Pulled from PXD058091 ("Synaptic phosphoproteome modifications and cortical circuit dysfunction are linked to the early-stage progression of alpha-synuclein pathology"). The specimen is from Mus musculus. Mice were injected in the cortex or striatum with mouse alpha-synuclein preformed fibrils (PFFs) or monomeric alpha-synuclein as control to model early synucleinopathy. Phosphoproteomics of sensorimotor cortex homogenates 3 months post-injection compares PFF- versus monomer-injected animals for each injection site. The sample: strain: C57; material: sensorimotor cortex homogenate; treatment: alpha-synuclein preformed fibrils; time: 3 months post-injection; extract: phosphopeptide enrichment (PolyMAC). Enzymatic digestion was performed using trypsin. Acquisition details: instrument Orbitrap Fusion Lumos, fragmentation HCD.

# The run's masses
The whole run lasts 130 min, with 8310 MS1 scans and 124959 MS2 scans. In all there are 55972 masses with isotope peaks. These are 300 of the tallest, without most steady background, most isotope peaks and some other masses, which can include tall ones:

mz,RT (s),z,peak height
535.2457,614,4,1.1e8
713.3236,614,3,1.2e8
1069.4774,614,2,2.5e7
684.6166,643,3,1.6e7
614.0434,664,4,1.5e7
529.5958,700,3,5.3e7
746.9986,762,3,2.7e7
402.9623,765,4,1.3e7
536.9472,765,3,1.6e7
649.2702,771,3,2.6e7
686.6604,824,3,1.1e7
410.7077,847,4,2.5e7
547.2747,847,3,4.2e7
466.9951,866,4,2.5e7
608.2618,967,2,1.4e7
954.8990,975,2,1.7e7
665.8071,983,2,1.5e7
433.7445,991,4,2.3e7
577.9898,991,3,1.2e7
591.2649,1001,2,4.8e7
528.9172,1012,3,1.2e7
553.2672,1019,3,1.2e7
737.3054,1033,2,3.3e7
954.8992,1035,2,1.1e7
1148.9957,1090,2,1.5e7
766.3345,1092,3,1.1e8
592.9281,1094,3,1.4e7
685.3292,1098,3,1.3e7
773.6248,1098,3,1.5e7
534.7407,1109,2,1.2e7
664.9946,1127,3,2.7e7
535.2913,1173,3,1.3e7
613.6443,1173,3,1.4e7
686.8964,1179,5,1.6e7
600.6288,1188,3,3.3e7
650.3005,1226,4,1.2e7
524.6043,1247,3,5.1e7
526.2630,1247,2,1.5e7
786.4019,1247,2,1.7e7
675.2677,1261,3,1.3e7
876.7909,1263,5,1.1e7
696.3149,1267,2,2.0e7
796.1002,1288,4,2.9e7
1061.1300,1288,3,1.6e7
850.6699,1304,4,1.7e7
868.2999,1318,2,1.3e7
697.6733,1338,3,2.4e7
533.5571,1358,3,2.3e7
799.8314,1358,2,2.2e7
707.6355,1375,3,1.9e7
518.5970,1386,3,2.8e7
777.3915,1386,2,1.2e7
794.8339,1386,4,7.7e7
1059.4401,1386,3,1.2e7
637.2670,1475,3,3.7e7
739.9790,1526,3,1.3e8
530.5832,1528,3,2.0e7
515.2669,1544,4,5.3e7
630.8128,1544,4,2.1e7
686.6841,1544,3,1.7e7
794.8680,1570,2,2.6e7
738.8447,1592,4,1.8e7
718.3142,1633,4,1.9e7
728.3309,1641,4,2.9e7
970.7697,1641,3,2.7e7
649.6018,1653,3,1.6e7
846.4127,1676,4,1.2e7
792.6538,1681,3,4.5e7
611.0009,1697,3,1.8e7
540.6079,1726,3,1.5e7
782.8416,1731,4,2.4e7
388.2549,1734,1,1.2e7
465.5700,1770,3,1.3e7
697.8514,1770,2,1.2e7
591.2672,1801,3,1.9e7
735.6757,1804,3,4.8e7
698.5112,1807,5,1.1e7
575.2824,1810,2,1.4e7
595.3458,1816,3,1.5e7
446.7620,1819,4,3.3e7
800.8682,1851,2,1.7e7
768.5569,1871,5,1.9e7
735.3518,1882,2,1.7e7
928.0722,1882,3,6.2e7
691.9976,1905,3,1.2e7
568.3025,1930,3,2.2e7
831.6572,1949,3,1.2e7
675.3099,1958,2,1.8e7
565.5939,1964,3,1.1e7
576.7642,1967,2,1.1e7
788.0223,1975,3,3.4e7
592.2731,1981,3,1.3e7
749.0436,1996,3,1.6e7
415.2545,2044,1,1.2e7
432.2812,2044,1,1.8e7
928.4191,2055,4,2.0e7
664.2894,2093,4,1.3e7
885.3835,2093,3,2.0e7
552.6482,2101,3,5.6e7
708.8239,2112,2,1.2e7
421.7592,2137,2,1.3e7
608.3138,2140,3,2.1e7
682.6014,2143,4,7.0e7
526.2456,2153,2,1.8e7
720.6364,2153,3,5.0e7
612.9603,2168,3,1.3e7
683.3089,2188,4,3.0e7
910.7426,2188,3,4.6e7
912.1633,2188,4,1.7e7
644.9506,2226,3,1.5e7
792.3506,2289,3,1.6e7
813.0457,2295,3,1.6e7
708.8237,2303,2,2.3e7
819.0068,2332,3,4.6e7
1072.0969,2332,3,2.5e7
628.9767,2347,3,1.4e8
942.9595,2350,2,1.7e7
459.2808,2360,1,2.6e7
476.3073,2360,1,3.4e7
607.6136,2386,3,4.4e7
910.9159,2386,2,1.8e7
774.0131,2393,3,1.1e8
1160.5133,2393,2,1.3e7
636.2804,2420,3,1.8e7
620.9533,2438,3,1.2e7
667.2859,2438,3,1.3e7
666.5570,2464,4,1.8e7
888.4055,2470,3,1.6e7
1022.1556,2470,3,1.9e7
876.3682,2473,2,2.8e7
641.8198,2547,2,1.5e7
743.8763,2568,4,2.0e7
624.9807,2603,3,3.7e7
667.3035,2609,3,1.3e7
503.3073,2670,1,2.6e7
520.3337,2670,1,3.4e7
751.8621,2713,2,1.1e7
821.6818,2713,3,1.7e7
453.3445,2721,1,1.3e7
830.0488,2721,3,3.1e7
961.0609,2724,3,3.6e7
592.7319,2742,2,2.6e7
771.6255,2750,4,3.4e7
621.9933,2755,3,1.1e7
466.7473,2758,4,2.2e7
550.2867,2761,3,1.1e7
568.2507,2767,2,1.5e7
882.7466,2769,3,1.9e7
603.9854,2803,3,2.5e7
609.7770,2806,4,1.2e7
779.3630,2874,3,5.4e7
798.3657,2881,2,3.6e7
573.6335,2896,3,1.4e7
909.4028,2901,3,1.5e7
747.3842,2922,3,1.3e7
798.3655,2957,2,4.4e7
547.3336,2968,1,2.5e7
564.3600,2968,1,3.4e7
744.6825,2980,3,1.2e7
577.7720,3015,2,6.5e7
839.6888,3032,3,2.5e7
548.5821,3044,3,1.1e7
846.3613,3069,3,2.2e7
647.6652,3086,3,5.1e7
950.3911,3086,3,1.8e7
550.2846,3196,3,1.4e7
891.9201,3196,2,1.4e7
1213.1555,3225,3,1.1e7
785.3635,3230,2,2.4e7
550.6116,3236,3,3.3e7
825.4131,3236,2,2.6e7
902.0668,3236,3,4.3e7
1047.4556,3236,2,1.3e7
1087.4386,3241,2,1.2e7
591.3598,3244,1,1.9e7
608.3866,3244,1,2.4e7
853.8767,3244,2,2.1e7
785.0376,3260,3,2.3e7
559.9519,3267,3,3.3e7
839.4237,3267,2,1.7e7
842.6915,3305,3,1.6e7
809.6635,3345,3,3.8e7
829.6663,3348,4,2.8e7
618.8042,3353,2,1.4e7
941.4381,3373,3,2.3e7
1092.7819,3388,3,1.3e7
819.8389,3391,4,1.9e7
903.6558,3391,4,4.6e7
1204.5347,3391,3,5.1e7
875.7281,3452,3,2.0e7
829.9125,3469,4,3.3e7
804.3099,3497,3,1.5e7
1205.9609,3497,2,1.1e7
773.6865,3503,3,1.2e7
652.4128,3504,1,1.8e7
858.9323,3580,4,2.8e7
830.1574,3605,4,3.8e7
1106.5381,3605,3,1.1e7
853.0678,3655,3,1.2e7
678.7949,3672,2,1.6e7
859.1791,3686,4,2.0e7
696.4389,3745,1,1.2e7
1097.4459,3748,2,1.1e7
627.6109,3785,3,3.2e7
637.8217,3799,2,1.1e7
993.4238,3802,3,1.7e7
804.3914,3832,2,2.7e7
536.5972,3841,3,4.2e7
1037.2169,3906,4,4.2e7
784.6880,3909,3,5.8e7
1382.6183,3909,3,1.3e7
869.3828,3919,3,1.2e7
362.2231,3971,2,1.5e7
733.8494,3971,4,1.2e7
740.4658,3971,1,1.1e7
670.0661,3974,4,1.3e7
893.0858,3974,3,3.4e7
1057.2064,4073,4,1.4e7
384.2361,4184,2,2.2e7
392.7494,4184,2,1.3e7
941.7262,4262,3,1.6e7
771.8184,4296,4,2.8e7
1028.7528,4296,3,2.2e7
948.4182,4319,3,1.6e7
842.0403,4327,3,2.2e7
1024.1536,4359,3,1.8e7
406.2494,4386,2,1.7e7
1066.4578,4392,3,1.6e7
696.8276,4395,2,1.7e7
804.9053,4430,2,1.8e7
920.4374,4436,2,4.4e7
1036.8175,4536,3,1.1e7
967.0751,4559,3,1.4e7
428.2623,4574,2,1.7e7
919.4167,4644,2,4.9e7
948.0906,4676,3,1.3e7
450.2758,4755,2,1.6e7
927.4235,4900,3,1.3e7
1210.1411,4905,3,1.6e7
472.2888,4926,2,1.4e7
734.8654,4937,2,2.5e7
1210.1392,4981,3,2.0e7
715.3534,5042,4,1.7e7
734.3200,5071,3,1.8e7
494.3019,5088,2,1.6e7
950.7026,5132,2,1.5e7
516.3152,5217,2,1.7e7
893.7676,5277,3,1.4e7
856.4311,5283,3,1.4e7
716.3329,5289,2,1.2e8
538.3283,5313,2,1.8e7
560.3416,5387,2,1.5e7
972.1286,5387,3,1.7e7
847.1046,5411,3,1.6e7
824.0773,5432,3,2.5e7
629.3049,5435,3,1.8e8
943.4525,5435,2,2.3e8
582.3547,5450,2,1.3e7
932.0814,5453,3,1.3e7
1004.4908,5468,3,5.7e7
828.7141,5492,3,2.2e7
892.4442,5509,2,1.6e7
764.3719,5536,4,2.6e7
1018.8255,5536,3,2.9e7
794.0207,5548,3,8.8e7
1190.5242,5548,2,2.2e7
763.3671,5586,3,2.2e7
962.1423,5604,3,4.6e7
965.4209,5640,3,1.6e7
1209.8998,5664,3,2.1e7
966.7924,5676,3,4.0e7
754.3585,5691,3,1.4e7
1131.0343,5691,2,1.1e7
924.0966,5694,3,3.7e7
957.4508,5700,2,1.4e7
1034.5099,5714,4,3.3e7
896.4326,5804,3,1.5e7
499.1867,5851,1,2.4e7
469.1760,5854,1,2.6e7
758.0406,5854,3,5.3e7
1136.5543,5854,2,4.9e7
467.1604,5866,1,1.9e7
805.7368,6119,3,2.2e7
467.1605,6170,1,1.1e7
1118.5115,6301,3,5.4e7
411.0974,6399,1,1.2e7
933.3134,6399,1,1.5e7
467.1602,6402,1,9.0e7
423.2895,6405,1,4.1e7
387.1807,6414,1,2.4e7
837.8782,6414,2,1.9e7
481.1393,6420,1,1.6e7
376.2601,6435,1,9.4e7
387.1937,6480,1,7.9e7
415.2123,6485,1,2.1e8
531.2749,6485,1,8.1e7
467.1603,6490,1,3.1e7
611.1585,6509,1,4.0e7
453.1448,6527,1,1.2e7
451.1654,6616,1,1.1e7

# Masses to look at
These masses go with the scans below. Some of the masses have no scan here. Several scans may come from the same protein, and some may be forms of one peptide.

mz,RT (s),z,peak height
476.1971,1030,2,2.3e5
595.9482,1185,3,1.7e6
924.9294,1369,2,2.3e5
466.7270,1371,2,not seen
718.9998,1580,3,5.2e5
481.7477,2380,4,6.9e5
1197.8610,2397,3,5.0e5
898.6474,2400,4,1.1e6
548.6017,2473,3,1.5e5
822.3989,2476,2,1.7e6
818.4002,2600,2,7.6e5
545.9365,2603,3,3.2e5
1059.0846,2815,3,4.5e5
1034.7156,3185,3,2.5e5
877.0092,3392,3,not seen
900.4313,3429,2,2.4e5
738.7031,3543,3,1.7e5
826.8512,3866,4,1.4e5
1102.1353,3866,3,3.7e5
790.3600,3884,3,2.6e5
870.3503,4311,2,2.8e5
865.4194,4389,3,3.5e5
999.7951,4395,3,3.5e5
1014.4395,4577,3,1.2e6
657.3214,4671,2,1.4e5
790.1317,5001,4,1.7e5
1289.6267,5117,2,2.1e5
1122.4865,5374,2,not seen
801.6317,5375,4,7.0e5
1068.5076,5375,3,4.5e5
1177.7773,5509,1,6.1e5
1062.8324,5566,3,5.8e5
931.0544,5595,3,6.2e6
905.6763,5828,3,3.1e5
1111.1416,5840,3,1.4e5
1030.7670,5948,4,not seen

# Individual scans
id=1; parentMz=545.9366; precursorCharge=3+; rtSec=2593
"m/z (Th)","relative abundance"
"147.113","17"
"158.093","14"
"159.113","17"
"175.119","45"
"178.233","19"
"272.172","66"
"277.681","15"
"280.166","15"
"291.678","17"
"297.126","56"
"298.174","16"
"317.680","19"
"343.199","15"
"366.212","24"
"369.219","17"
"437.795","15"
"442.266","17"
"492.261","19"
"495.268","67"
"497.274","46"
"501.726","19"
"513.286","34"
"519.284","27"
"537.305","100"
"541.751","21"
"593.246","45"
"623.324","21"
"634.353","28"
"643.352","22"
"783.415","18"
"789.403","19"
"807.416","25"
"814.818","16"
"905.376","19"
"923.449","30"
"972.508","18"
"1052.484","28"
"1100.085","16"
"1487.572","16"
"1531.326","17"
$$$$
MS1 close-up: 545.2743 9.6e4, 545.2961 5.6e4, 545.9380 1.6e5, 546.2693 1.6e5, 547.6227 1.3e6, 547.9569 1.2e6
Suggested sequence: APSLPAPPPSGAPGS[+79.9663]PR - 99%
From: Ankyrin repeat domain 34A (Ankrd34a, B2RW11)
Assignments: {"y1": 175.119, "y2": 272.172, "y5": 593.246, "y5 2+": 297.126, "y9": 905.376, "y10 2+": 501.726, "b4": 369.219, "b6": 537.305, "b7": 634.353, "b11": 972.508, "y1-NH3": 158.093, "y5-H3PO4": 495.268, "y7-H3PO4": 623.324, "y9-H3PO4": 807.416, "b6-H2O": 519.284, "int. PSL-H2O": 280.166, "int. PSL": 298.174}

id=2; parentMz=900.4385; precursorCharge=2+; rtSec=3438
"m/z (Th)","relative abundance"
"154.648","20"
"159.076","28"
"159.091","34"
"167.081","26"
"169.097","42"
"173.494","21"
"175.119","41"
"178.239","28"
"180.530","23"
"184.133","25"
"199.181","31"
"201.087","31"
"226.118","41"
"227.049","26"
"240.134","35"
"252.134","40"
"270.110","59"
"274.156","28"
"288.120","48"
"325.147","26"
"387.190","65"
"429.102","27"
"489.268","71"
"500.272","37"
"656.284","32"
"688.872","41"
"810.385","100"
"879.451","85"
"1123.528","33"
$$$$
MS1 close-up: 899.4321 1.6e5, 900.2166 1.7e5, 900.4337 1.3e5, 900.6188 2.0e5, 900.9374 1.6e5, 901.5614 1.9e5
Suggested sequence: GTEVIIITTDTS[+79.9663]PSGTK - 45% / GTEVIIIT[+79.9663]TDTSPSGTK - 25% / GTEVIIITT[+79.9663]DTSPSGTK - 10% / GTEVIIITTDT[+79.9663]SPSGTK - 5%
From: Ankyrin repeat domain 34A (Ankrd34a, B2RW11)
Assignments, assuming the first: {"y5": 489.268, "b2": 159.076, "b3": 288.120, "b4": 387.190, "b5": 500.272, "b3-H2O": 270.110}

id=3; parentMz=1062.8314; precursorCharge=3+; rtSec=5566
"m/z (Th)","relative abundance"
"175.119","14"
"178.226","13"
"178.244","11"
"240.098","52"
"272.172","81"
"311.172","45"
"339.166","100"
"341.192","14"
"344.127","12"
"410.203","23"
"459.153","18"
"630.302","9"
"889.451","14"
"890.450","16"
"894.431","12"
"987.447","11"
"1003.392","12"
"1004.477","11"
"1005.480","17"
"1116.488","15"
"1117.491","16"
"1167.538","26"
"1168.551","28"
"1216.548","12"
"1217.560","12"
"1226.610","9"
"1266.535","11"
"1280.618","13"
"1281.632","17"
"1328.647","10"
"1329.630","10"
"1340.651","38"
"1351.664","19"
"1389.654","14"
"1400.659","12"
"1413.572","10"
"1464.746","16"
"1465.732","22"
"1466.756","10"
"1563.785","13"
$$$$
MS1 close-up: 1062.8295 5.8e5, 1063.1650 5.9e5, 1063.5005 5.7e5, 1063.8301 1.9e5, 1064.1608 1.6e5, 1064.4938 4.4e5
Suggested sequence: [-17.0265]-QQVAPMDDETGKELVLALYDYQEKS[+79.9663]PR - 99%
From: Spectrin alpha chain, non-erythrocytic 1 (Sptan1, P16546)
Assignments: {"y1": 175.119, "y2": 272.172, "b2": 240.098, "b3": 339.166, "b4": 410.203, "y3-H3PO4": 341.192, "y7-H3PO4": 889.451, "y8-H3PO4": 1004.477, "y9-H3PO4": 1167.538, "y10-H3PO4": 1280.618, "y11-H3PO4": 1351.664, "y12-H3PO4": 1464.746, "b12-NH3": 1266.535, "a3": 311.172, "int. PMD": 344.127, "int. PMDD": 459.153, "y9-H3PO4 13C": 1168.551, "y10-H3PO4 13C": 1281.632}

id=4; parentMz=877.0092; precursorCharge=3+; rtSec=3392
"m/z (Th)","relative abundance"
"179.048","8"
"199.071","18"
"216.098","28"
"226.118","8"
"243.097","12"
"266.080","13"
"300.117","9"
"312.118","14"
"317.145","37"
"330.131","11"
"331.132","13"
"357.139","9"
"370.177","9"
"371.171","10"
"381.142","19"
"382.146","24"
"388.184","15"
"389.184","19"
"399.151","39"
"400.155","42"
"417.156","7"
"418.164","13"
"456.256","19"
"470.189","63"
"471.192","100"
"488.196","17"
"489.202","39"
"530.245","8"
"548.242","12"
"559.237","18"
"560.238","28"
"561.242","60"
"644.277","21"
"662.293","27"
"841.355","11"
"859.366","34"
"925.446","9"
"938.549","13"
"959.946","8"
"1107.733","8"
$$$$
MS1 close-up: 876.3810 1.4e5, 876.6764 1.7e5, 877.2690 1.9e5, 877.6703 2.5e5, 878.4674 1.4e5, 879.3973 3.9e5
Suggested sequence: unassigned

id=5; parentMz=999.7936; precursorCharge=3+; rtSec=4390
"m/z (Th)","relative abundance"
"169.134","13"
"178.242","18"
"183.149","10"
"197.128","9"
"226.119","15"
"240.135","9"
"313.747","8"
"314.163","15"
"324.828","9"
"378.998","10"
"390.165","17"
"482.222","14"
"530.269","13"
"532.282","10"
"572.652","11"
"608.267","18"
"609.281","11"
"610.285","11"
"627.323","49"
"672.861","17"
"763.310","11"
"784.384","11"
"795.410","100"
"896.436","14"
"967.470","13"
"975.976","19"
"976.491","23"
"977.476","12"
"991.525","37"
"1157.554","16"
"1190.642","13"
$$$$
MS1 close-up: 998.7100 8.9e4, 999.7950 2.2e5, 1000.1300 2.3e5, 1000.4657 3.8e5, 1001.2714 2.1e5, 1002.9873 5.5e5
Suggested sequence: EGYPLPYEPPATDGS[+79.9663]PGPTPVPAPGPGSGR - 35% / EGYPLPYEPPATDGSPGPT[+79.9663]PVPAPGPGSGR - 15% / something unlisted - 50%
From: Disks large-associated protein 3 (Dlgap3, Q6PFD5), if the peptide is right
Assignments, assuming the first: {"y6": 530.269, "y7": 627.323, "y7 2+": 314.163, "y9": 795.410, "y11": 991.525, "y7-NH3": 610.285, "y22-H3PO4 2+": 975.976, "int. PV-CO": 169.134, "int. PV": 197.128, "int. APG": 226.119, "int. PYE": 390.165, "int. PPATD": 482.222}

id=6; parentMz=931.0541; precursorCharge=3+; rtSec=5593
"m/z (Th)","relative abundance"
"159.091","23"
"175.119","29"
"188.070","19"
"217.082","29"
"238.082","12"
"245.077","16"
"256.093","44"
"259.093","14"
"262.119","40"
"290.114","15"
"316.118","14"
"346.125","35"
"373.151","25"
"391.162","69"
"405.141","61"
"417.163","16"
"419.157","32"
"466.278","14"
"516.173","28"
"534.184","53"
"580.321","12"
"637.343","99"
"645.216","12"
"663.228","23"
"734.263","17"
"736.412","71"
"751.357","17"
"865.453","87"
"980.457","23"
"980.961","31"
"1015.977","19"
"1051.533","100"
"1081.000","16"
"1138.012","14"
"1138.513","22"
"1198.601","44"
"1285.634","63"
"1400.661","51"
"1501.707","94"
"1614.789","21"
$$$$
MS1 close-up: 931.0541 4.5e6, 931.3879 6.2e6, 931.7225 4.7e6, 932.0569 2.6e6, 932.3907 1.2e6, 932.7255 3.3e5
Suggested sequence: [+42.0106]-SGS[+79.9663]YDEASEEITDSFWEVGNYKR - 75% / [+42.0106]-S[+79.9663]GSYDEASEEITDSFWEVGNYKR - 20%
From: Protein kinase C and casein kinase substrate in neurons protein 1 (Pacsin1, Q61644)
Assignments, assuming the first: {"y1": 175.119, "y3": 466.278, "y4": 580.321, "y5": 637.343, "y6": 736.412, "y7": 865.453, "y8": 1051.533, "y9": 1198.601, "y10": 1285.634, "y11": 1400.661, "y12": 1501.707, "y12 2+": 751.357, "y13": 1614.789, "y16 2+": 980.457, "y17 2+": 1015.977, "y19 2+": 1138.012, "b3-H3PO4": 256.093, "b4-H3PO4": 419.157, "b5-H3PO4": 534.184, "b6-H3PO4": 663.228, "b7-H3PO4": 734.263, "int. SE": 217.082, "int. DE": 245.077, "int. EE": 259.093, "int. SEE": 346.125, "int. EASE": 417.163, "imm(W)": 159.091, "y16 2+ 13C": 980.961, "y19 2+ 13C": 1138.513}

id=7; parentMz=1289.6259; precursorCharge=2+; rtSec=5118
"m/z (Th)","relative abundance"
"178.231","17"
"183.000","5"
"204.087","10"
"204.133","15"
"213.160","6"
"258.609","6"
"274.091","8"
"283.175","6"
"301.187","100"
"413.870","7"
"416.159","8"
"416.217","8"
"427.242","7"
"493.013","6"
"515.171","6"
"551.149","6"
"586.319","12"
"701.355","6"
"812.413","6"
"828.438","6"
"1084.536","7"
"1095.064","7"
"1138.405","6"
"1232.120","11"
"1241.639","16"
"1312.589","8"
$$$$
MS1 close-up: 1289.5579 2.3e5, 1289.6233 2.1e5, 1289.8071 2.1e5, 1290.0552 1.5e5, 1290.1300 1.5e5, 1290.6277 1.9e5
Suggested sequence: VLT[+79.9663]PTQVMNRPSSISWDGLDPGK - 25% / VLTPTQVMNRPSS[+79.9663]ISWDGLDPGK - 20% / VLTPTQVMNRPSSIS[+79.9663]WDGLDPGK - 15% / VLTPTQVMNRPS[+79.9663]SISWDGLDPGK - 15% / something unlisted - 25%
From: Phosphatidylethanolamine-binding protein 1 (Pebp1, P70296), if the peptide is right
Assignments, assuming the first: {"y2": 204.133, "y3": 301.187, "y4": 416.217, "y6": 586.319, "y7": 701.355, "b2": 213.160, "y3-H2O": 283.175, "y20-NH3 2+": 1084.536}

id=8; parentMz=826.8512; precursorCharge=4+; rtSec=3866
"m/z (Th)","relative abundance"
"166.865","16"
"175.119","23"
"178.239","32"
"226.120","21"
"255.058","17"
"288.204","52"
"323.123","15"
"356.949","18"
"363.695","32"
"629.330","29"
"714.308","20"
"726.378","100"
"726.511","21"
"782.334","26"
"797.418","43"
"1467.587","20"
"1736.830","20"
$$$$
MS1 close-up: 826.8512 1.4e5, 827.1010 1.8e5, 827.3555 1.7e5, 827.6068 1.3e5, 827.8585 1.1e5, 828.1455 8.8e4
Suggested sequence: GHC[+57.0215]QEGLC[+57.0215]IC[+57.0215]EEGYQGPDC[+57.0215]SAVAPPEDLR - 60% / something unlisted - 40%
From: Tenascin-R (Tnr, Q8BYI9), if the peptide is right
Assignments: {"y1": 175.119, "y2": 288.204, "y5": 629.330, "y6": 726.378, "y6 2+": 363.695, "y7": 797.418, "b7": 782.334}

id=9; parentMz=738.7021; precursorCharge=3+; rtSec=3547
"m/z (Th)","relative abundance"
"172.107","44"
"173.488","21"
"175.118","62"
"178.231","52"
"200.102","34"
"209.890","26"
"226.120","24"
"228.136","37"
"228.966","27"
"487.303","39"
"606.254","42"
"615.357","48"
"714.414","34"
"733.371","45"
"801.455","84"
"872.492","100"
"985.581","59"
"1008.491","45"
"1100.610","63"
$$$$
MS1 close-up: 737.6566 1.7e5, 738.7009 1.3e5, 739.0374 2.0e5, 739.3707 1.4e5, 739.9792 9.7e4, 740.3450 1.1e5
Suggested sequence: QALNTDNYGHDLASVQALQR - 90%
From: Spectrin alpha chain, non-erythrocytic 1 (Sptan1, P16546)
Assignments: {"y1": 175.118, "y4": 487.303, "y5": 615.357, "y6": 714.414, "y7": 801.455, "y8": 872.492, "y9": 985.581, "y10": 1100.610, "b2": 200.102, "b11-H2O 2+": 606.254, "a2": 172.107}

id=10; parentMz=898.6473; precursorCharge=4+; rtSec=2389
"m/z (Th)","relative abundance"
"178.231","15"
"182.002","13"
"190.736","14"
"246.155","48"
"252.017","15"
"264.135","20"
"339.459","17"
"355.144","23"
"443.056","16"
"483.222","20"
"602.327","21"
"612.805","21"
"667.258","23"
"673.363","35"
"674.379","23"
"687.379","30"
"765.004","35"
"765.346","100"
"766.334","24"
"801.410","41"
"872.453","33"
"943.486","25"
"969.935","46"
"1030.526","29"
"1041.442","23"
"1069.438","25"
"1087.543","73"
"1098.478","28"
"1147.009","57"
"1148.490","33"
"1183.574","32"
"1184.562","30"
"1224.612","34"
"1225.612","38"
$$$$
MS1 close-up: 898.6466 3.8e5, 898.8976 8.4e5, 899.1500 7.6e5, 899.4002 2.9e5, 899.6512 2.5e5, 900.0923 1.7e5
Suggested sequence: GTPSGTPATS[+79.9663]PPPAPPC[+57.0215]PQDDC[+57.0215]VHGSAAQASATAPR - 35% / GTPSGT[+79.9663]PATSPPPAPPC[+57.0215]PQDDC[+57.0215]VHGSAAQASATAPR - 20% / GT[+79.9663]PSGTPATSPPPAPPC[+57.0215]PQDDC[+57.0215]VHGSAAQASATAPR - 20% / GTPS[+79.9663]GTPATSPPPAPPC[+57.0215]PQDDC[+57.0215]VHGSAAQASATAPR - 10% / something unlisted - 15%
From: Hamartin (Tsc1, Q9EP53)
Assignments, assuming the first: {"y6": 602.327, "y7": 673.363, "y8": 801.410, "y9": 872.453, "y10": 943.486, "y11": 1030.526, "y12": 1087.543, "y13": 1224.612, "y13 2+": 612.805, "y19 2+": 969.935, "y21 2+": 1098.478, "y22 2+": 1147.009, "y22 3+": 765.004, "y20-NH3 2+": 1041.442, "b6-H2O": 483.222, "int. PPC[+57.0215]": 355.144, "y13 13C": 1225.612}

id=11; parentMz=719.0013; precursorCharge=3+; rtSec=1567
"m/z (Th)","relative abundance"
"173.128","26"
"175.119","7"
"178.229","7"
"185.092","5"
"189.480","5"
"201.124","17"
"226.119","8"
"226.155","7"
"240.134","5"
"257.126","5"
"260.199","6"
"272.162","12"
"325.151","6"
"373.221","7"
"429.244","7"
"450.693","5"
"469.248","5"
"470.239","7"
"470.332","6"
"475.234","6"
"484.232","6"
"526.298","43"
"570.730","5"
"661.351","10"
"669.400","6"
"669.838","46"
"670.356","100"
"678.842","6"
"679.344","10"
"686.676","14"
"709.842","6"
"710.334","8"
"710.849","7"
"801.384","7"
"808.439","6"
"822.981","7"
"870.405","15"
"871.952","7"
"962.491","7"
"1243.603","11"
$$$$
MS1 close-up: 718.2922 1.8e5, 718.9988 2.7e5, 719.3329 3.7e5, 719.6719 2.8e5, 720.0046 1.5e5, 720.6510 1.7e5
Suggested sequence: SLAASGAQQPDS[+79.9663]PGGPQPPGQK - 85% / something unlisted - 15%
From: Intracellular hyaluronan-binding protein 4 (Habp4, Q9JKS5)
Assignments: {"y4": 429.244, "y5": 526.298, "y8": 808.439, "y10": 962.491, "b2": 201.124, "b3": 272.162, "y13-H3PO4": 1243.603, "b6-H2O": 469.248, "a2": 173.128, "int. GAQ": 257.126}

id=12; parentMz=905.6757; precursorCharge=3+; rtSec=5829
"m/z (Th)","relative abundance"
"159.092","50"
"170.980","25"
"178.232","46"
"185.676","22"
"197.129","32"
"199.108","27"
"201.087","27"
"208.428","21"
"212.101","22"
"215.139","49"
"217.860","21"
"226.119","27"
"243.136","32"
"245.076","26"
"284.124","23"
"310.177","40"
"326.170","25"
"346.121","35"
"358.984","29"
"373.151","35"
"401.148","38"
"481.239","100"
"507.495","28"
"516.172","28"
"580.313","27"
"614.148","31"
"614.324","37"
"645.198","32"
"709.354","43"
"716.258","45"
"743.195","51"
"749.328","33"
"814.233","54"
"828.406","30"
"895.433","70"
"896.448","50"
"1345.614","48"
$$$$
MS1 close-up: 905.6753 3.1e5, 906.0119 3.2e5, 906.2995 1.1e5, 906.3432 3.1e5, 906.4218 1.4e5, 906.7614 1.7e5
Suggested sequence: [+42.0106]-S[+79.9663]GS[+79.9663]YDEASEEITDSFWEVGNYK - 40% / [+42.0106]-S[+79.9663]GSY[+79.9663]DEASEEITDSFWEVGNYK - 35% / [+42.0106]-SGS[+79.9663]Y[+79.9663]DEASEEITDSFWEVGNYK - 15%
From: Protein kinase C and casein kinase substrate in neurons protein 1 (Pacsin1, Q61644)
Assignments, assuming the first: {"y2": 310.177, "y4": 481.239, "y5": 580.313, "y6": 709.354, "y7": 895.433, "y11": 1345.614, "b5-H3PO4": 614.148, "b6-H3PO4": 743.195, "b7-H3PO4": 814.233, "imm(W)": 159.092}

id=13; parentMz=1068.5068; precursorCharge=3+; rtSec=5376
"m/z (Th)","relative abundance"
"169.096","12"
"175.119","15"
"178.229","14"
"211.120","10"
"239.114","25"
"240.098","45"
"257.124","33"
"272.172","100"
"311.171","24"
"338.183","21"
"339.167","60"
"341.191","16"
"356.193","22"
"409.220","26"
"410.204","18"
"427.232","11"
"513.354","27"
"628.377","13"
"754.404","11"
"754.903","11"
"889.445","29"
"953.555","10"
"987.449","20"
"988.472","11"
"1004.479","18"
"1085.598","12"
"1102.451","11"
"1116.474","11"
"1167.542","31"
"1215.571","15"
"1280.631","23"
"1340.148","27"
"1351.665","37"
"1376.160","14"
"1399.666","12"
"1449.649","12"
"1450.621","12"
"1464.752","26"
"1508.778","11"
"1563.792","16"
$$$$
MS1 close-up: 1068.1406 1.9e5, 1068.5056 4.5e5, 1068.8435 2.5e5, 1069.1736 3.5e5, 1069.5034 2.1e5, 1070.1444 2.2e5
Compared with scan 3, this peptide measures about 17.03 Da heavier. The peaks in common include scan 3's y1 and y2. Shifted by that mass: scan 3's b2 to 257.124, b3 to 356.193, b4 to 427.232.
Suggested sequence: QQVAPMDDETGKELVLALYDYQEKS[+79.9663]PR - 99%
From: Spectrin alpha chain, non-erythrocytic 1 (Sptan1, P16546)
Assignments: {"y1": 175.119, "y2": 272.172, "y7": 987.449, "y8": 1102.451, "y11": 1449.649, "b2": 257.124, "b3": 356.193, "b4": 427.232, "y3-H3PO4": 341.191, "y7-H3PO4": 889.445, "y8-H3PO4": 1004.479, "y9-H3PO4": 1167.542, "y10-H3PO4": 1280.631, "y11-H3PO4": 1351.665, "y12-H3PO4": 1464.752, "y13-H3PO4": 1563.792, "y23-H3PO4 2+": 1340.148, "b2-H2O": 239.114, "b2-NH3": 240.098, "b3-H2O": 338.183, "b3-NH3": 339.167, "b4-H2O": 409.220, "b4-NH3": 410.204, "int. AP": 169.096}

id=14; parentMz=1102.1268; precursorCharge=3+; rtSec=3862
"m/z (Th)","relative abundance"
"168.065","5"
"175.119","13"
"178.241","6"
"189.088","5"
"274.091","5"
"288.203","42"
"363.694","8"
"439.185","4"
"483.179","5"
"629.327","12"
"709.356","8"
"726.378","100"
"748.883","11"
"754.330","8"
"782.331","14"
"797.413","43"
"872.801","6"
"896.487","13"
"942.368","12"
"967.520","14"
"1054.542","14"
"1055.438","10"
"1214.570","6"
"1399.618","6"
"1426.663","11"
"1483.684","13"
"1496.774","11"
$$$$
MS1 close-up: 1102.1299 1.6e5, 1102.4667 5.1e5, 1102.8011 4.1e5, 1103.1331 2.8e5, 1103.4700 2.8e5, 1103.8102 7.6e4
Suggested sequence: GHC[+57.0215]QEGLC[+57.0215]IC[+57.0215]EEGYQGPDC[+57.0215]SAVAPPEDLR - 90%
From: Tenascin-R (Tnr, Q8BYI9)
Assignments: {"y1": 175.119, "y2": 288.203, "y5": 629.327, "y6": 726.378, "y6 2+": 363.694, "y7": 797.413, "y8": 896.487, "y9": 967.520, "y10": 1054.542, "y11": 1214.570, "y13": 1426.663, "y14": 1483.684, "b4": 483.179, "b7": 782.331, "b8": 942.368, "b9": 1055.438, "y6-NH3": 709.356, "a7": 754.330, "int. PPED": 439.185}

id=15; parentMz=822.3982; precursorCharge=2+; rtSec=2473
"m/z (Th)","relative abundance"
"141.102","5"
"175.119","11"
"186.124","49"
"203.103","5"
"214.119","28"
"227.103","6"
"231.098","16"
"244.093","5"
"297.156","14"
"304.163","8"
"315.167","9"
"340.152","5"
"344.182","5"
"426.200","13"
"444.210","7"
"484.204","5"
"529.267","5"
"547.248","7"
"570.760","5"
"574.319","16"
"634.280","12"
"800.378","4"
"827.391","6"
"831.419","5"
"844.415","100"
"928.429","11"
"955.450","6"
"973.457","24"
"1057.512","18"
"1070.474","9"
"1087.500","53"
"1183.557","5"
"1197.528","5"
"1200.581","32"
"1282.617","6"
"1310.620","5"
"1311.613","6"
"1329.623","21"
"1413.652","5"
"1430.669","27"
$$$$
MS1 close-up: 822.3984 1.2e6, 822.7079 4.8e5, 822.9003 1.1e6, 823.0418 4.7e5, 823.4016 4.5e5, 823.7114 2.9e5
Suggested sequence: NVTELNEPLSNEER - 99%
From: 14-3-3 protein gamma (Ywhag, P61982)
Assignments: {"y1": 175.119, "y2": 304.163, "y4": 547.248, "y5": 634.280, "y7": 844.415, "y8": 973.457, "y9": 1087.500, "y10": 1200.581, "y11": 1329.623, "y12": 1430.669, "b2": 214.119, "b3": 315.167, "b4": 444.210, "b7": 800.378, "y7-NH3": 827.391, "y8-H2O": 955.450, "y9-NH3": 1070.474, "y10-NH3": 1183.557, "y11-H2O": 1311.613, "y12-NH3": 1413.652, "b3-H2O": 297.156, "b4-H2O": 426.200, "a2": 186.124, "int. TE-CO": 203.103, "int. EP": 227.103, "int. TE": 231.098, "int. NE": 244.093, "int. TEL": 344.182}

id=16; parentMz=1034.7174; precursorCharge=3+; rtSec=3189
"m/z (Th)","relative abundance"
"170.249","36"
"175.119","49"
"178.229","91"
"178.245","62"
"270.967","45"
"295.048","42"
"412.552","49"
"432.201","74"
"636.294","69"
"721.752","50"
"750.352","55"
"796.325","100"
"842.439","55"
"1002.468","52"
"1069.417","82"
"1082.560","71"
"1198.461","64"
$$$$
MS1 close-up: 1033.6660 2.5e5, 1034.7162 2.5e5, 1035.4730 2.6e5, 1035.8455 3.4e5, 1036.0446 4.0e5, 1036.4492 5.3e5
Suggested sequence: DGDRVC[+57.0215]GPS[+79.9663]SSFGEEDEEDSAC[+57.0215]GFC[+57.0215]PR - 20% / DGDRVC[+57.0215]GPSS[+79.9663]SFGEEDEEDSAC[+57.0215]GFC[+57.0215]PR - 20% / DGDRVC[+57.0215]GPSSS[+79.9663]FGEEDEEDSAC[+57.0215]GFC[+57.0215]PR - 20% / something unlisted - 40%
From: DDHD domain containing 1 (Ddhd1, F8WIJ5), if the peptide is right
Assignments, assuming the first: {"y1": 175.119, "y3": 432.201, "y5": 636.294, "y6": 796.325, "y9": 1069.417, "y10": 1198.461}

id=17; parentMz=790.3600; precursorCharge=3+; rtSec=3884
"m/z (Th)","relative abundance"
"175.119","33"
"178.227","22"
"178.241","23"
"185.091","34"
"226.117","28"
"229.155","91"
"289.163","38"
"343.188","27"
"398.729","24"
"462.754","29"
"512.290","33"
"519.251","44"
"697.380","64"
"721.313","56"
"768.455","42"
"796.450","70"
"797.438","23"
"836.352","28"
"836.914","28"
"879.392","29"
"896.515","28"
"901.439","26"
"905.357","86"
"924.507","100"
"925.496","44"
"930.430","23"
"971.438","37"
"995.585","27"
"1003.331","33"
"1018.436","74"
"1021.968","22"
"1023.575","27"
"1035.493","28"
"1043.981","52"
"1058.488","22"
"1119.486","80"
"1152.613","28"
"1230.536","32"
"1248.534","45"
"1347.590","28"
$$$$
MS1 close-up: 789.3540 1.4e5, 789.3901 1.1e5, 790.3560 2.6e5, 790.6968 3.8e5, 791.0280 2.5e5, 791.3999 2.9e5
Suggested sequence: WRPSIGVQVETIS[+79.9663]DSDTENR - 90%
From: Disks large-associated protein 3 (Dlgap3, Q6PFD5)
Assignments: {"y1": 175.119, "y2": 289.163, "y4": 519.251, "y6": 721.313, "y7": 836.352, "y8": 1003.331, "b2": 343.188, "b6": 697.380, "b7": 796.450, "b7 2+": 398.729, "b8": 924.507, "b8 2+": 462.754, "b9": 1023.575, "b9 2+": 512.290, "b10": 1152.613, "y8-H3PO4": 905.357, "y9-H3PO4": 1018.436, "y10-H3PO4": 1119.486, "y11-H3PO4": 1248.534, "y12-H3PO4": 1347.590, "a7": 768.455, "a8": 896.515, "a9": 995.585, "int. PS": 185.091}

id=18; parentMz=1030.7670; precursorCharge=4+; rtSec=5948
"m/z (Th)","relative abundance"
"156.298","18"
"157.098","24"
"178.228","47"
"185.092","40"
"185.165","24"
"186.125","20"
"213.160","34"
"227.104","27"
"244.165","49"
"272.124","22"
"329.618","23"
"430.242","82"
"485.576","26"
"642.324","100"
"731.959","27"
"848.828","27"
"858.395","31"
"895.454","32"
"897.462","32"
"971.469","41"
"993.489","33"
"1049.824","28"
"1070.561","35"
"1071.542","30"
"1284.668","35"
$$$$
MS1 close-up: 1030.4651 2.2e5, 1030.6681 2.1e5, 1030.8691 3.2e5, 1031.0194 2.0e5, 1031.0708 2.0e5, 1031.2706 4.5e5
Suggested sequence: VLT[+79.9663]PTQVMNRPSSISWDGLDPGKLYTLVLTDPDAPSR - 20% / VLTPTQVMNRPSSIS[+79.9663]WDGLDPGKLYTLVLTDPDAPSR - 10% / VLTPTQVMNRPSS[+79.9663]ISWDGLDPGKLYTLVLTDPDAPSR - 10% / VLTPTQVMNRPS[+79.9663]SISWDGLDPGKLYTLVLTDPDAPSR - 10% / something unlisted - 50%
From: Phosphatidylethanolamine-binding protein 1 (Pebp1, P70296), if the peptide is right
Assignments, assuming the first: {"y4": 430.242, "y6": 642.324, "y8": 858.395, "y9": 971.469, "y10": 1070.561, "y12": 1284.668, "b2": 213.160, "a2": 185.165, "int. PS-CO": 157.098, "int. PS": 185.092, "int. GK": 186.125, "int. PSS": 272.124}

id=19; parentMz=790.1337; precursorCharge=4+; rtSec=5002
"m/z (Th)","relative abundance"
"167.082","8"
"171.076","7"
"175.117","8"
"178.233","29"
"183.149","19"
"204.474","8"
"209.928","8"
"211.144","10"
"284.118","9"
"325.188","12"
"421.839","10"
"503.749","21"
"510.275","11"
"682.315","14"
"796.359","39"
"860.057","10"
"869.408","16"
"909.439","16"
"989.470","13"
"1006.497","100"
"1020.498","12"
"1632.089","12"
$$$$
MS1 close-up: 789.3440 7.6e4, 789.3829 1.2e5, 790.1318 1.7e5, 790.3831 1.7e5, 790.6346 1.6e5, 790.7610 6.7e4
Suggested sequence: SKAPGS[+79.9663]PVSSLSADQASSSTLLPLNSGEFSR - 25% / S[+79.9663]KAPGSPVSSLSADQASSSTLLPLNSGEFSR - 10% / something unlisted - 65%
From: Tether containing UBX domain for GLUT4 (Aspscr1, Q8VBT9), if the peptide is right
Assignments, assuming the first: {"y1": 175.117, "y6": 682.315, "y7": 796.359, "y8": 909.439, "y9": 1006.497, "y9 2+": 503.749, "y9-NH3": 989.470, "b6-H3PO4": 510.275, "int. LP-CO": 183.149, "int. LP": 211.144, "int. PLN": 325.188}

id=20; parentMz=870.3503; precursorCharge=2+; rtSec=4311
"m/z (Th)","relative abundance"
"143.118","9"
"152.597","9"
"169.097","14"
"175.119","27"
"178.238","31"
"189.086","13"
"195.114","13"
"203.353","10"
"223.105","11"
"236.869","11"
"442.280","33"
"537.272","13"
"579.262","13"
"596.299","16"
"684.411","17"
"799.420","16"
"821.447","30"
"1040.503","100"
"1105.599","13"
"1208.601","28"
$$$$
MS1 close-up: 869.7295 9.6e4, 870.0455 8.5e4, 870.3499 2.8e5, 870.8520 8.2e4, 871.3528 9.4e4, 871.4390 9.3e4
Suggested sequence: TSFS[+79.9663]VGS[+79.9663]DDELGPIR - 65% / TS[+79.9663]FSVGS[+79.9663]DDELGPIR - 15% / T[+79.9663]SFSVGS[+79.9663]DDELGPIR - 5%
From: Rho GTPase-activating protein 35 (Arhgap35, Q91YM2)
Assignments, assuming the first: {"y1": 175.119, "y4": 442.280, "y6": 684.411, "y7": 799.420, "b2": 189.086, "y10-H3PO4": 1040.503}

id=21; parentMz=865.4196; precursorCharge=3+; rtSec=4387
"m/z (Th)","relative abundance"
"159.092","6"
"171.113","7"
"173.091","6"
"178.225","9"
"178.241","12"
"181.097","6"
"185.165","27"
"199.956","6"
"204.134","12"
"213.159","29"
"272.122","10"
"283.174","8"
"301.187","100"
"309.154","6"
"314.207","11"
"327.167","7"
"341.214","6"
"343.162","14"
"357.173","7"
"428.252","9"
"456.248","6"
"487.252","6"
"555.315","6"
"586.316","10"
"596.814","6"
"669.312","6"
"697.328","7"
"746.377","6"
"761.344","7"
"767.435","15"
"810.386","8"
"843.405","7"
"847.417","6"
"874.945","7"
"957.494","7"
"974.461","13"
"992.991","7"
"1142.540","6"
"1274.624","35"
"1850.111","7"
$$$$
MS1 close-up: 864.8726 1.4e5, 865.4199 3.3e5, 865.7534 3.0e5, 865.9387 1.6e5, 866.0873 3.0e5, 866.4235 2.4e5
Suggested sequence: VLTPTQVM[+15.9949]NRPSS[+79.9663]ISWDGLDPGK - 40% / VLTPTQVM[+15.9949]NRPS[+79.9663]SISWDGLDPGK - 35% / VLTPT[+79.9663]QVM[+15.9949]NRPSSISWDGLDPGK - 5% / something unlisted - 20%
From: Phosphatidylethanolamine-binding protein 1 (Pebp1, P70296)
Assignments, assuming the first: {"y2": 204.134, "y3": 301.187, "y6": 586.316, "y9": 974.461, "b2": 213.159, "b3": 314.207, "y3-H2O": 283.174, "y18-H3PO4 2+": 992.991, "a2": 185.165, "int. GL": 171.113, "int. PTQ-H2O": 309.154, "int. PTQ": 327.167, "imm(W)": 159.092}
Likely also present: VGDAIPSVEVFEGEPGK (2+, m/z 865.44): b3 272.122, b4 343.162, b5 456.248, y5 487.252, y12 1274.624

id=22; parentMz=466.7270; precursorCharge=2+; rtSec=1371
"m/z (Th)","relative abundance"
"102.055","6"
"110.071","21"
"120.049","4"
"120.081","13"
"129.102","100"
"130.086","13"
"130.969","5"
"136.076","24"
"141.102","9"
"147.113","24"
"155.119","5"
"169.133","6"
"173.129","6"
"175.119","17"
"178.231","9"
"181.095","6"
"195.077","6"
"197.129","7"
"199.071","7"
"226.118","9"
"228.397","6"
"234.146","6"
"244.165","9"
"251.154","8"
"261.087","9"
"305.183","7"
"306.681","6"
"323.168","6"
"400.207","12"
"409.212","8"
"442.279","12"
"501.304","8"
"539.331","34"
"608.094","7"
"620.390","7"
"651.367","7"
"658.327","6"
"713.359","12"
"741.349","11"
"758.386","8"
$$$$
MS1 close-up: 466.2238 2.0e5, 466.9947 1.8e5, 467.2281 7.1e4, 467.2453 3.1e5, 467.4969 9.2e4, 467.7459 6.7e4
Suggested sequence: no peptide assigned

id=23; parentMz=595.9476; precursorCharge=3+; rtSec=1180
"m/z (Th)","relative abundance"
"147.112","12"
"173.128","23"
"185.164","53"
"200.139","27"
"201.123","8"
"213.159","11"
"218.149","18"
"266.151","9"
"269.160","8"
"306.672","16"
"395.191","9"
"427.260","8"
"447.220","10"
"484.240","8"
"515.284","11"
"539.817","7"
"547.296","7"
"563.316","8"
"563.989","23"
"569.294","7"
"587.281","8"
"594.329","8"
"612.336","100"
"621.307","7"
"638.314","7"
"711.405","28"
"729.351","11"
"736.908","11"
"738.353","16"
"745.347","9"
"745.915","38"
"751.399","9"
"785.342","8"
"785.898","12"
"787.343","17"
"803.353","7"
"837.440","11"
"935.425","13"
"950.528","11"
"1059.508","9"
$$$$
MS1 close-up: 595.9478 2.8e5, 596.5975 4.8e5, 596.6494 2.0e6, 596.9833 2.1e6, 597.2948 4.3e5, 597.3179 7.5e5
Suggested sequence: VISSIEQKTS[+79.9663]ADGNEK - 55% / VISSIEQKT[+79.9663]SADGNEK - 30% / something unlisted - 15%
From: 14-3-3 protein gamma (Ywhag, P61982)
Assignments, assuming the first: {"y1": 147.112, "y4": 447.220, "y14 2+": 787.343, "b2": 213.159, "y8-H3PO4": 803.353, "y10-H3PO4": 1059.508, "y14-H3PO4 2+": 738.353, "a2": 185.164}

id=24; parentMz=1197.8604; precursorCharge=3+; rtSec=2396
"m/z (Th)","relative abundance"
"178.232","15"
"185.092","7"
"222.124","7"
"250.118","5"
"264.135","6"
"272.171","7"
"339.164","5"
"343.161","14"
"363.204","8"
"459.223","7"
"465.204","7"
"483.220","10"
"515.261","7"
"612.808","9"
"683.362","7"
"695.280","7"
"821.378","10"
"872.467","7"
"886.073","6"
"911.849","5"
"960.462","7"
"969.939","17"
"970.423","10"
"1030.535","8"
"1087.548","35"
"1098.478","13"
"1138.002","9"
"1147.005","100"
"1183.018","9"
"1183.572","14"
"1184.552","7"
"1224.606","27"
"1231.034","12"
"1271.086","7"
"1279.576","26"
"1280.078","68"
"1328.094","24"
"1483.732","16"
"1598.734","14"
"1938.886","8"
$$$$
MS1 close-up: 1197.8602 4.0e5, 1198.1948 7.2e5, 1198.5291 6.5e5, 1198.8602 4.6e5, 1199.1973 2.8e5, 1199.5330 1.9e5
Suggested sequence: GTPSGTPATS[+79.9663]PPPAPPC[+57.0215]PQDDC[+57.0215]VHGSAAQASATAPR - 40% / GTPSGT[+79.9663]PATSPPPAPPC[+57.0215]PQDDC[+57.0215]VHGSAAQASATAPR - 30% / GT[+79.9663]PSGTPATSPPPAPPC[+57.0215]PQDDC[+57.0215]VHGSAAQASATAPR - 5% / GTPSGTPAT[+79.9663]SPPPAPPC[+57.0215]PQDDC[+57.0215]VHGSAAQASATAPR - 5% / something unlisted - 20%
From: Hamartin (Tsc1, Q9EP53)
Assignments, assuming the first: {"y2": 272.171, "y9": 872.467, "y11": 1030.535, "y12": 1087.548, "y13": 1224.606, "y13 2+": 612.808, "y16": 1598.734, "y19": 1938.886, "y19 2+": 969.939, "y21 2+": 1098.478, "y22 2+": 1147.005, "y25 2+": 1279.576, "y26 2+": 1328.094, "b4": 343.161, "y22-H2O 2+": 1138.002, "b6-H2O": 483.220, "int. PS": 185.092, "int. PPPA": 363.204, "int. PPC[+57.0215]PQD": 695.280, "y25 2+ 13C": 1280.078}

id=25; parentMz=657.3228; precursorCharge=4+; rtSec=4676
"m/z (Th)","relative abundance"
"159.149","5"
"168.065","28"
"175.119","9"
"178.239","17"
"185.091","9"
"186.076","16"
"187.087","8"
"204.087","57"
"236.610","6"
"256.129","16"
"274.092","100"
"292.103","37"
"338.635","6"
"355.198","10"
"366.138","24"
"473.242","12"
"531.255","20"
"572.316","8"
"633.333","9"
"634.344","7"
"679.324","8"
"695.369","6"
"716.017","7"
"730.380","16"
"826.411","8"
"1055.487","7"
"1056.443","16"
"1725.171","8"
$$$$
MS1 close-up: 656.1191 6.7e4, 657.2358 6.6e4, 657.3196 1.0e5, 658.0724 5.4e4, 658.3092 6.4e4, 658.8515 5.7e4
Suggested sequence: [+42.0106]-AAAVLSGASAGS[+79.9663]PAGAPGGPGGLSAVGSGPR - 50% / [+42.0106]-AAAVLS[+79.9663]GASAGSPAGAPGGPGGLSAVGSGPR - 25% / [+42.0106]-AAAVLSGAS[+79.9663]AGSPAGAPGGPGGLSAVGSGPR - 15%
From: Proline-, glutamic acid- and leucine-rich protein 1 (Pelp1, Q9DBD5)
Assignments, assuming the first: {"y1": 175.119, "y5": 473.242, "y6": 572.316, "y8": 730.380, "y15 2+": 633.333, "b2": 185.091, "b3": 256.129, "b4": 355.198}

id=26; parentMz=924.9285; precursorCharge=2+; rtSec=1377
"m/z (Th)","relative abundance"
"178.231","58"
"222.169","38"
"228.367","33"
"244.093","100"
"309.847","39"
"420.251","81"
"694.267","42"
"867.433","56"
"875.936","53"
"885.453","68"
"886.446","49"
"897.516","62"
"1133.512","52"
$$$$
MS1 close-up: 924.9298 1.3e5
Suggested sequence: DQTTS[+79.9663]TTHINHISSVK - 15% / DQTTST[+79.9663]THINHISSVK - 10% / DQT[+79.9663]TSTTHINHISSVK - 10% / DQTTSTT[+79.9663]HINHISSVK - 10% / something unlisted - 55%
From: Protein FAM171B (Fam171b, Q14CH0), if the peptide is right
Assignments, assuming the first: {"y4": 420.251, "y8": 897.516, "b2": 244.093, "prec-H3PO4 2+": 875.936}

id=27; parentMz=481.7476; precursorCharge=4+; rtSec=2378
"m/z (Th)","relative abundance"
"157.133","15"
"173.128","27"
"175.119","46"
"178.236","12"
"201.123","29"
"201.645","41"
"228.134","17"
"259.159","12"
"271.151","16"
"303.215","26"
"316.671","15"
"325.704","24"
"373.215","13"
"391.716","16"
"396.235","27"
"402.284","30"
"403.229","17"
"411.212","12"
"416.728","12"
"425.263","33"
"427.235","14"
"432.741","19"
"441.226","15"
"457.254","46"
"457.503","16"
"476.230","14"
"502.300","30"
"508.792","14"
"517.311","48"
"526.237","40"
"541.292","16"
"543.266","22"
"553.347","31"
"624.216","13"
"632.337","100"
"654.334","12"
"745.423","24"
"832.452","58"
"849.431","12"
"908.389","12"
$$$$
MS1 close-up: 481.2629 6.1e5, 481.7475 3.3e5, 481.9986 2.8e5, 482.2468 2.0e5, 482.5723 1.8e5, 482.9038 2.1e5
Suggested sequence: M[+15.9949]KSVGILSPSY[+79.9663]TLLYR - 35% / M[+15.9949]KSVGILSPSYT[+79.9663]LLYR - 30% / M[+15.9949]KSVGILSPS[+79.9663]YTLLYR - 20% / something unlisted - 15%
From: DENN domain-containing protein 11 (Dennd11, Q3UHG7)
Assignments, assuming the first: {"y1": 175.119, "b6": 632.337, "b6 2+": 316.671, "b7": 745.423, "b7 2+": 373.215, "b8": 832.452, "b8 2+": 416.728, "prec-H3PO4 4+": 457.254, "prec-H3PO4 4+ 13C": 457.503}

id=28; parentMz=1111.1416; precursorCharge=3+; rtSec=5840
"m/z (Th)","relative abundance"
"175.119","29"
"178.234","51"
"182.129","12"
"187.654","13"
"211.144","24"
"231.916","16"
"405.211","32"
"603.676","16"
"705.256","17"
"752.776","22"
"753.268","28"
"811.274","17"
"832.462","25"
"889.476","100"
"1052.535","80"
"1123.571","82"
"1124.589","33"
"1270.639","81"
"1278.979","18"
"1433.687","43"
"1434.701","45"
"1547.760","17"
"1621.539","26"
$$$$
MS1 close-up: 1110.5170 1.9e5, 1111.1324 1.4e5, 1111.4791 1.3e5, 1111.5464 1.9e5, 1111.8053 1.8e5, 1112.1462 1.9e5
Suggested sequence: [+42.0106]-ASS[+79.9663]DC[+57.0215]EGHAGQEGETFLYFAYGSNLLTER - 40% / [+42.0106]-AS[+79.9663]SDC[+57.0215]EGHAGQEGETFLYFAYGSNLLTER - 35% / [+42.0106]-ASSDC[+57.0215]EGHAGQEGET[+79.9663]FLYFAYGSNLLTER - 15%
From: Gamma-glutamylcyclotransferase (Ggct, Q9D7X8)
Assignments, assuming the first: {"y1": 175.119, "y3": 405.211, "y7": 832.462, "y8": 889.476, "y9": 1052.535, "y10": 1123.571, "y11": 1270.639, "y12": 1433.687, "b15-NH3": 1621.539, "b15-NH3 2+": 811.274, "y12 13C": 1434.701}

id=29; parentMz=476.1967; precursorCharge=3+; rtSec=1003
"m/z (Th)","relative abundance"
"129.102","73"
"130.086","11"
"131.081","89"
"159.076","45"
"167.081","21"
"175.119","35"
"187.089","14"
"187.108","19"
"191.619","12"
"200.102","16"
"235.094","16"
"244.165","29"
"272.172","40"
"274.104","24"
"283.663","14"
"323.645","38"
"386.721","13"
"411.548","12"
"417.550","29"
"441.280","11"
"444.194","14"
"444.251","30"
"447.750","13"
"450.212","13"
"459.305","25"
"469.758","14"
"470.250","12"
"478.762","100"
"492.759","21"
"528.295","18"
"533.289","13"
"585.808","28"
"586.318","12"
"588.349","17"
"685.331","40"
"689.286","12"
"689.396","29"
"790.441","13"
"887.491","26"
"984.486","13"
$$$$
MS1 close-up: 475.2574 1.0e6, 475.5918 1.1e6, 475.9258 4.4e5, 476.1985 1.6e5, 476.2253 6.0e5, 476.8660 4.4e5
Suggested sequence: no reliable match

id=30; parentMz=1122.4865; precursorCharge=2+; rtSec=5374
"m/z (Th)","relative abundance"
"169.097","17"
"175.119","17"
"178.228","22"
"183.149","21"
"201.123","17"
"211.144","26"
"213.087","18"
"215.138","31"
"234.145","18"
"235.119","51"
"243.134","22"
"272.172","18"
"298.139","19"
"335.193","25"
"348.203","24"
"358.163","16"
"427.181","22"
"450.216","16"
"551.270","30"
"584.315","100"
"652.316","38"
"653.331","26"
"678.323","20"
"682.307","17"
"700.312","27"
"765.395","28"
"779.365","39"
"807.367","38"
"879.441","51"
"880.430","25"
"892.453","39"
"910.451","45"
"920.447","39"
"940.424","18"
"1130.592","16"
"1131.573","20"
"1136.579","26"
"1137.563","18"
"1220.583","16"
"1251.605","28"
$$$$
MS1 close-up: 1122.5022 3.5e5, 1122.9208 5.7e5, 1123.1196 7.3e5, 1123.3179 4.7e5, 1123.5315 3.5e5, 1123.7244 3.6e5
Suggested sequence: not identified

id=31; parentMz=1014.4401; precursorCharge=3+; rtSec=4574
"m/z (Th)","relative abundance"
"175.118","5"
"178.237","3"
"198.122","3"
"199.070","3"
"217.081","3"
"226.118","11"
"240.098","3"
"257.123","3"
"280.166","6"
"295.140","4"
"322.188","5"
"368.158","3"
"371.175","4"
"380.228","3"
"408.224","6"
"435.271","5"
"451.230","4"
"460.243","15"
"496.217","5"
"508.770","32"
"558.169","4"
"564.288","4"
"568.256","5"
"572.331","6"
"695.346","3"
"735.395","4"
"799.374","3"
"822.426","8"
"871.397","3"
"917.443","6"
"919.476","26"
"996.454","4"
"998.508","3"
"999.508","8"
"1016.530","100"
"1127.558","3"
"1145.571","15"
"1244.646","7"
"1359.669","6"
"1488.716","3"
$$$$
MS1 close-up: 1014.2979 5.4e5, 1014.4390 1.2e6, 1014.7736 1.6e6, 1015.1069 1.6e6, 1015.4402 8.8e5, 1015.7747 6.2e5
Suggested sequence: AGS[+79.9663]PLC[+57.0215]NSNLQDSEEDVEPPSYHLFR - 95%
From: Rho GTPase-activating protein 35 (Arhgap35, Q91YM2)
Assignments: {"y1": 175.118, "y2": 322.188, "y3": 435.271, "y4": 572.331, "y5": 735.395, "y6": 822.426, "y7": 919.476, "y7 2+": 460.243, "y8": 1016.530, "y8 2+": 508.770, "y9": 1145.571, "y10": 1244.646, "y11": 1359.669, "y12": 1488.716, "y8-NH3": 999.508, "y9-H2O": 1127.558, "y9-H2O 2+": 564.288, "b4-H3PO4": 295.140, "b5-H3PO4": 408.224, "b6-H3PO4": 568.256, "b10-H3PO4": 996.454, "int. SE-H2O": 199.070, "int. SE": 217.081, "int. PLC[+57.0215]": 371.175, "int. PPSYHL": 695.346}

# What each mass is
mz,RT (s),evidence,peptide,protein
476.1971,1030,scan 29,unknown,-
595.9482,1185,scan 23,VISSIEQKTS[+79.9663]ADGNEK (site uncertain),Ywhag
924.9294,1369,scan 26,DQTTS[+79.9663]TTHINHISSVK (only a guess),"Fam171b, if the peptide is right"
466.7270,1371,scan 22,unknown,-
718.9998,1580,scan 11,SLAASGAQQPDS[+79.9663]PGGPQPPGQK,Habp4
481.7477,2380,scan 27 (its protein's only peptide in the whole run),M[+15.9949]KSVGILSPSY[+79.9663]TLLYR (site uncertain),Dennd11 (rests on one peptide)
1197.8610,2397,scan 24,GTPSGTPATS[+79.9663]PPPAPPC[+57.0215]PQDDC[+57.0215]VHGSAAQASATAPR (site uncertain),Tsc1
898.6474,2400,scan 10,GTPSGTPATS[+79.9663]PPPAPPC[+57.0215]PQDDC[+57.0215]VHGSAAQASATAPR (site uncertain),Tsc1
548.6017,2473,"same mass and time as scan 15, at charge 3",NVTELNEPLSNEER,Ywhag
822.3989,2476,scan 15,NVTELNEPLSNEER,Ywhag
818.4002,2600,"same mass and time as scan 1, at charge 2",APSLPAPPPSGAPGS[+79.9663]PR,Ankrd34a
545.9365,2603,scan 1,APSLPAPPPSGAPGS[+79.9663]PR,Ankrd34a
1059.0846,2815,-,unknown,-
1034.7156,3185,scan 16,DGDRVC[+57.0215]GPS[+79.9663]SSFGEEDEEDSAC[+57.0215]GFC[+57.0215]PR (only a guess),"Ddhd1, if the peptide is right"
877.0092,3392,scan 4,unknown,-
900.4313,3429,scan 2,GTEVIIITTDTS[+79.9663]PSGTK (site uncertain),Ankrd34a
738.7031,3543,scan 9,QALNTDNYGHDLASVQALQR,Sptan1
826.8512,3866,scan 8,GHC[+57.0215]QEGLC[+57.0215]IC[+57.0215]EEGYQGPDC[+57.0215]SAVAPPEDLR (uncertain),"Tnr, if the peptide is right"
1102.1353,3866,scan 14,GHC[+57.0215]QEGLC[+57.0215]IC[+57.0215]EEGYQGPDC[+57.0215]SAVAPPEDLR,Tnr
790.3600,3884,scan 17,WRPSIGVQVETIS[+79.9663]DSDTENR,Dlgap3
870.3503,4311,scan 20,TSFS[+79.9663]VGS[+79.9663]DDELGPIR (site uncertain),Arhgap35
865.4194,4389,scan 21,VLTPTQVM[+15.9949]NRPSS[+79.9663]ISWDGLDPGK (site uncertain),Pebp1
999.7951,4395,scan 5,EGYPLPYEPPATDGS[+79.9663]PGPTPVPAPGPGSGR (only a guess),"Dlgap3, if the peptide is right"
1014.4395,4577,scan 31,AGS[+79.9663]PLC[+57.0215]NSNLQDSEEDVEPPSYHLFR,Arhgap35
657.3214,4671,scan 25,[+42.0106]-AAAVLSGASAGS[+79.9663]PAGAPGGPGGLSAVGSGPR (site uncertain),Pelp1
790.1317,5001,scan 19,SKAPGS[+79.9663]PVSSLSADQASSSTLLPLNSGEFSR (only a guess),"Aspscr1, if the peptide is right"
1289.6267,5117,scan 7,VLT[+79.9663]PTQVMNRPSSISWDGLDPGK (only a guess),"Pebp1, if the peptide is right"
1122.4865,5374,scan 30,unknown,-
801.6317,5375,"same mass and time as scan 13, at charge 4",QQVAPMDDETGKELVLALYDYQEKS[+79.9663]PR,Sptan1
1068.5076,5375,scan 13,QQVAPMDDETGKELVLALYDYQEKS[+79.9663]PR,Sptan1
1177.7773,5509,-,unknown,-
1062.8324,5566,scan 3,[-17.0265]-QQVAPMDDETGKELVLALYDYQEKS[+79.9663]PR,Sptan1
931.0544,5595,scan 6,[+42.0106]-SGS[+79.9663]YDEASEEITDSFWEVGNYKR (site uncertain),Pacsin1
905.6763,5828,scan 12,[+42.0106]-S[+79.9663]GS[+79.9663]YDEASEEITDSFWEVGNYK (site uncertain),Pacsin1
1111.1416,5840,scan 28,[+42.0106]-ASS[+79.9663]DC[+57.0215]EGHAGQEGETFLYFAYGSNLLTER (site uncertain),Ggct
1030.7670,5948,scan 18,VLT[+79.9663]PTQVMNRPSSISWDGLDPGKLYTLVLTDPDAPSR (only a guess),"Pebp1, if the peptide is right"

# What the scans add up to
- Scans 1 and 2: 2 peptides of Ankyrin repeat domain 34A (Ankrd34a, B2RW11). These scans cover residues 138-154 and 446-462 of its 495 residues.
- Scans 3, 9 and 13: 2 peptides of Spectrin alpha chain, non-erythrocytic 1 (Sptan1, P16546). These scans cover residues 958-984 and 1254-1273 of its 2472 residues.
- Scans 6 and 12: 2 peptides of Protein kinase C and casein kinase substrate in neurons protein 1 (Pacsin1, Q61644). These scans cover residues 2-24 of its 441 residues.
- Scans 15 and 23: 2 peptides of 14-3-3 protein gamma (Ywhag, P61982). These scans cover residues 29-42 and 62-77 of its 247 residues.
- Scans 20 and 31: 2 peptides of Rho GTPase-activating protein 35 (Arhgap35, Q91YM2). These scans cover residues 973-998 and 1173-1187 of its 1499 residues.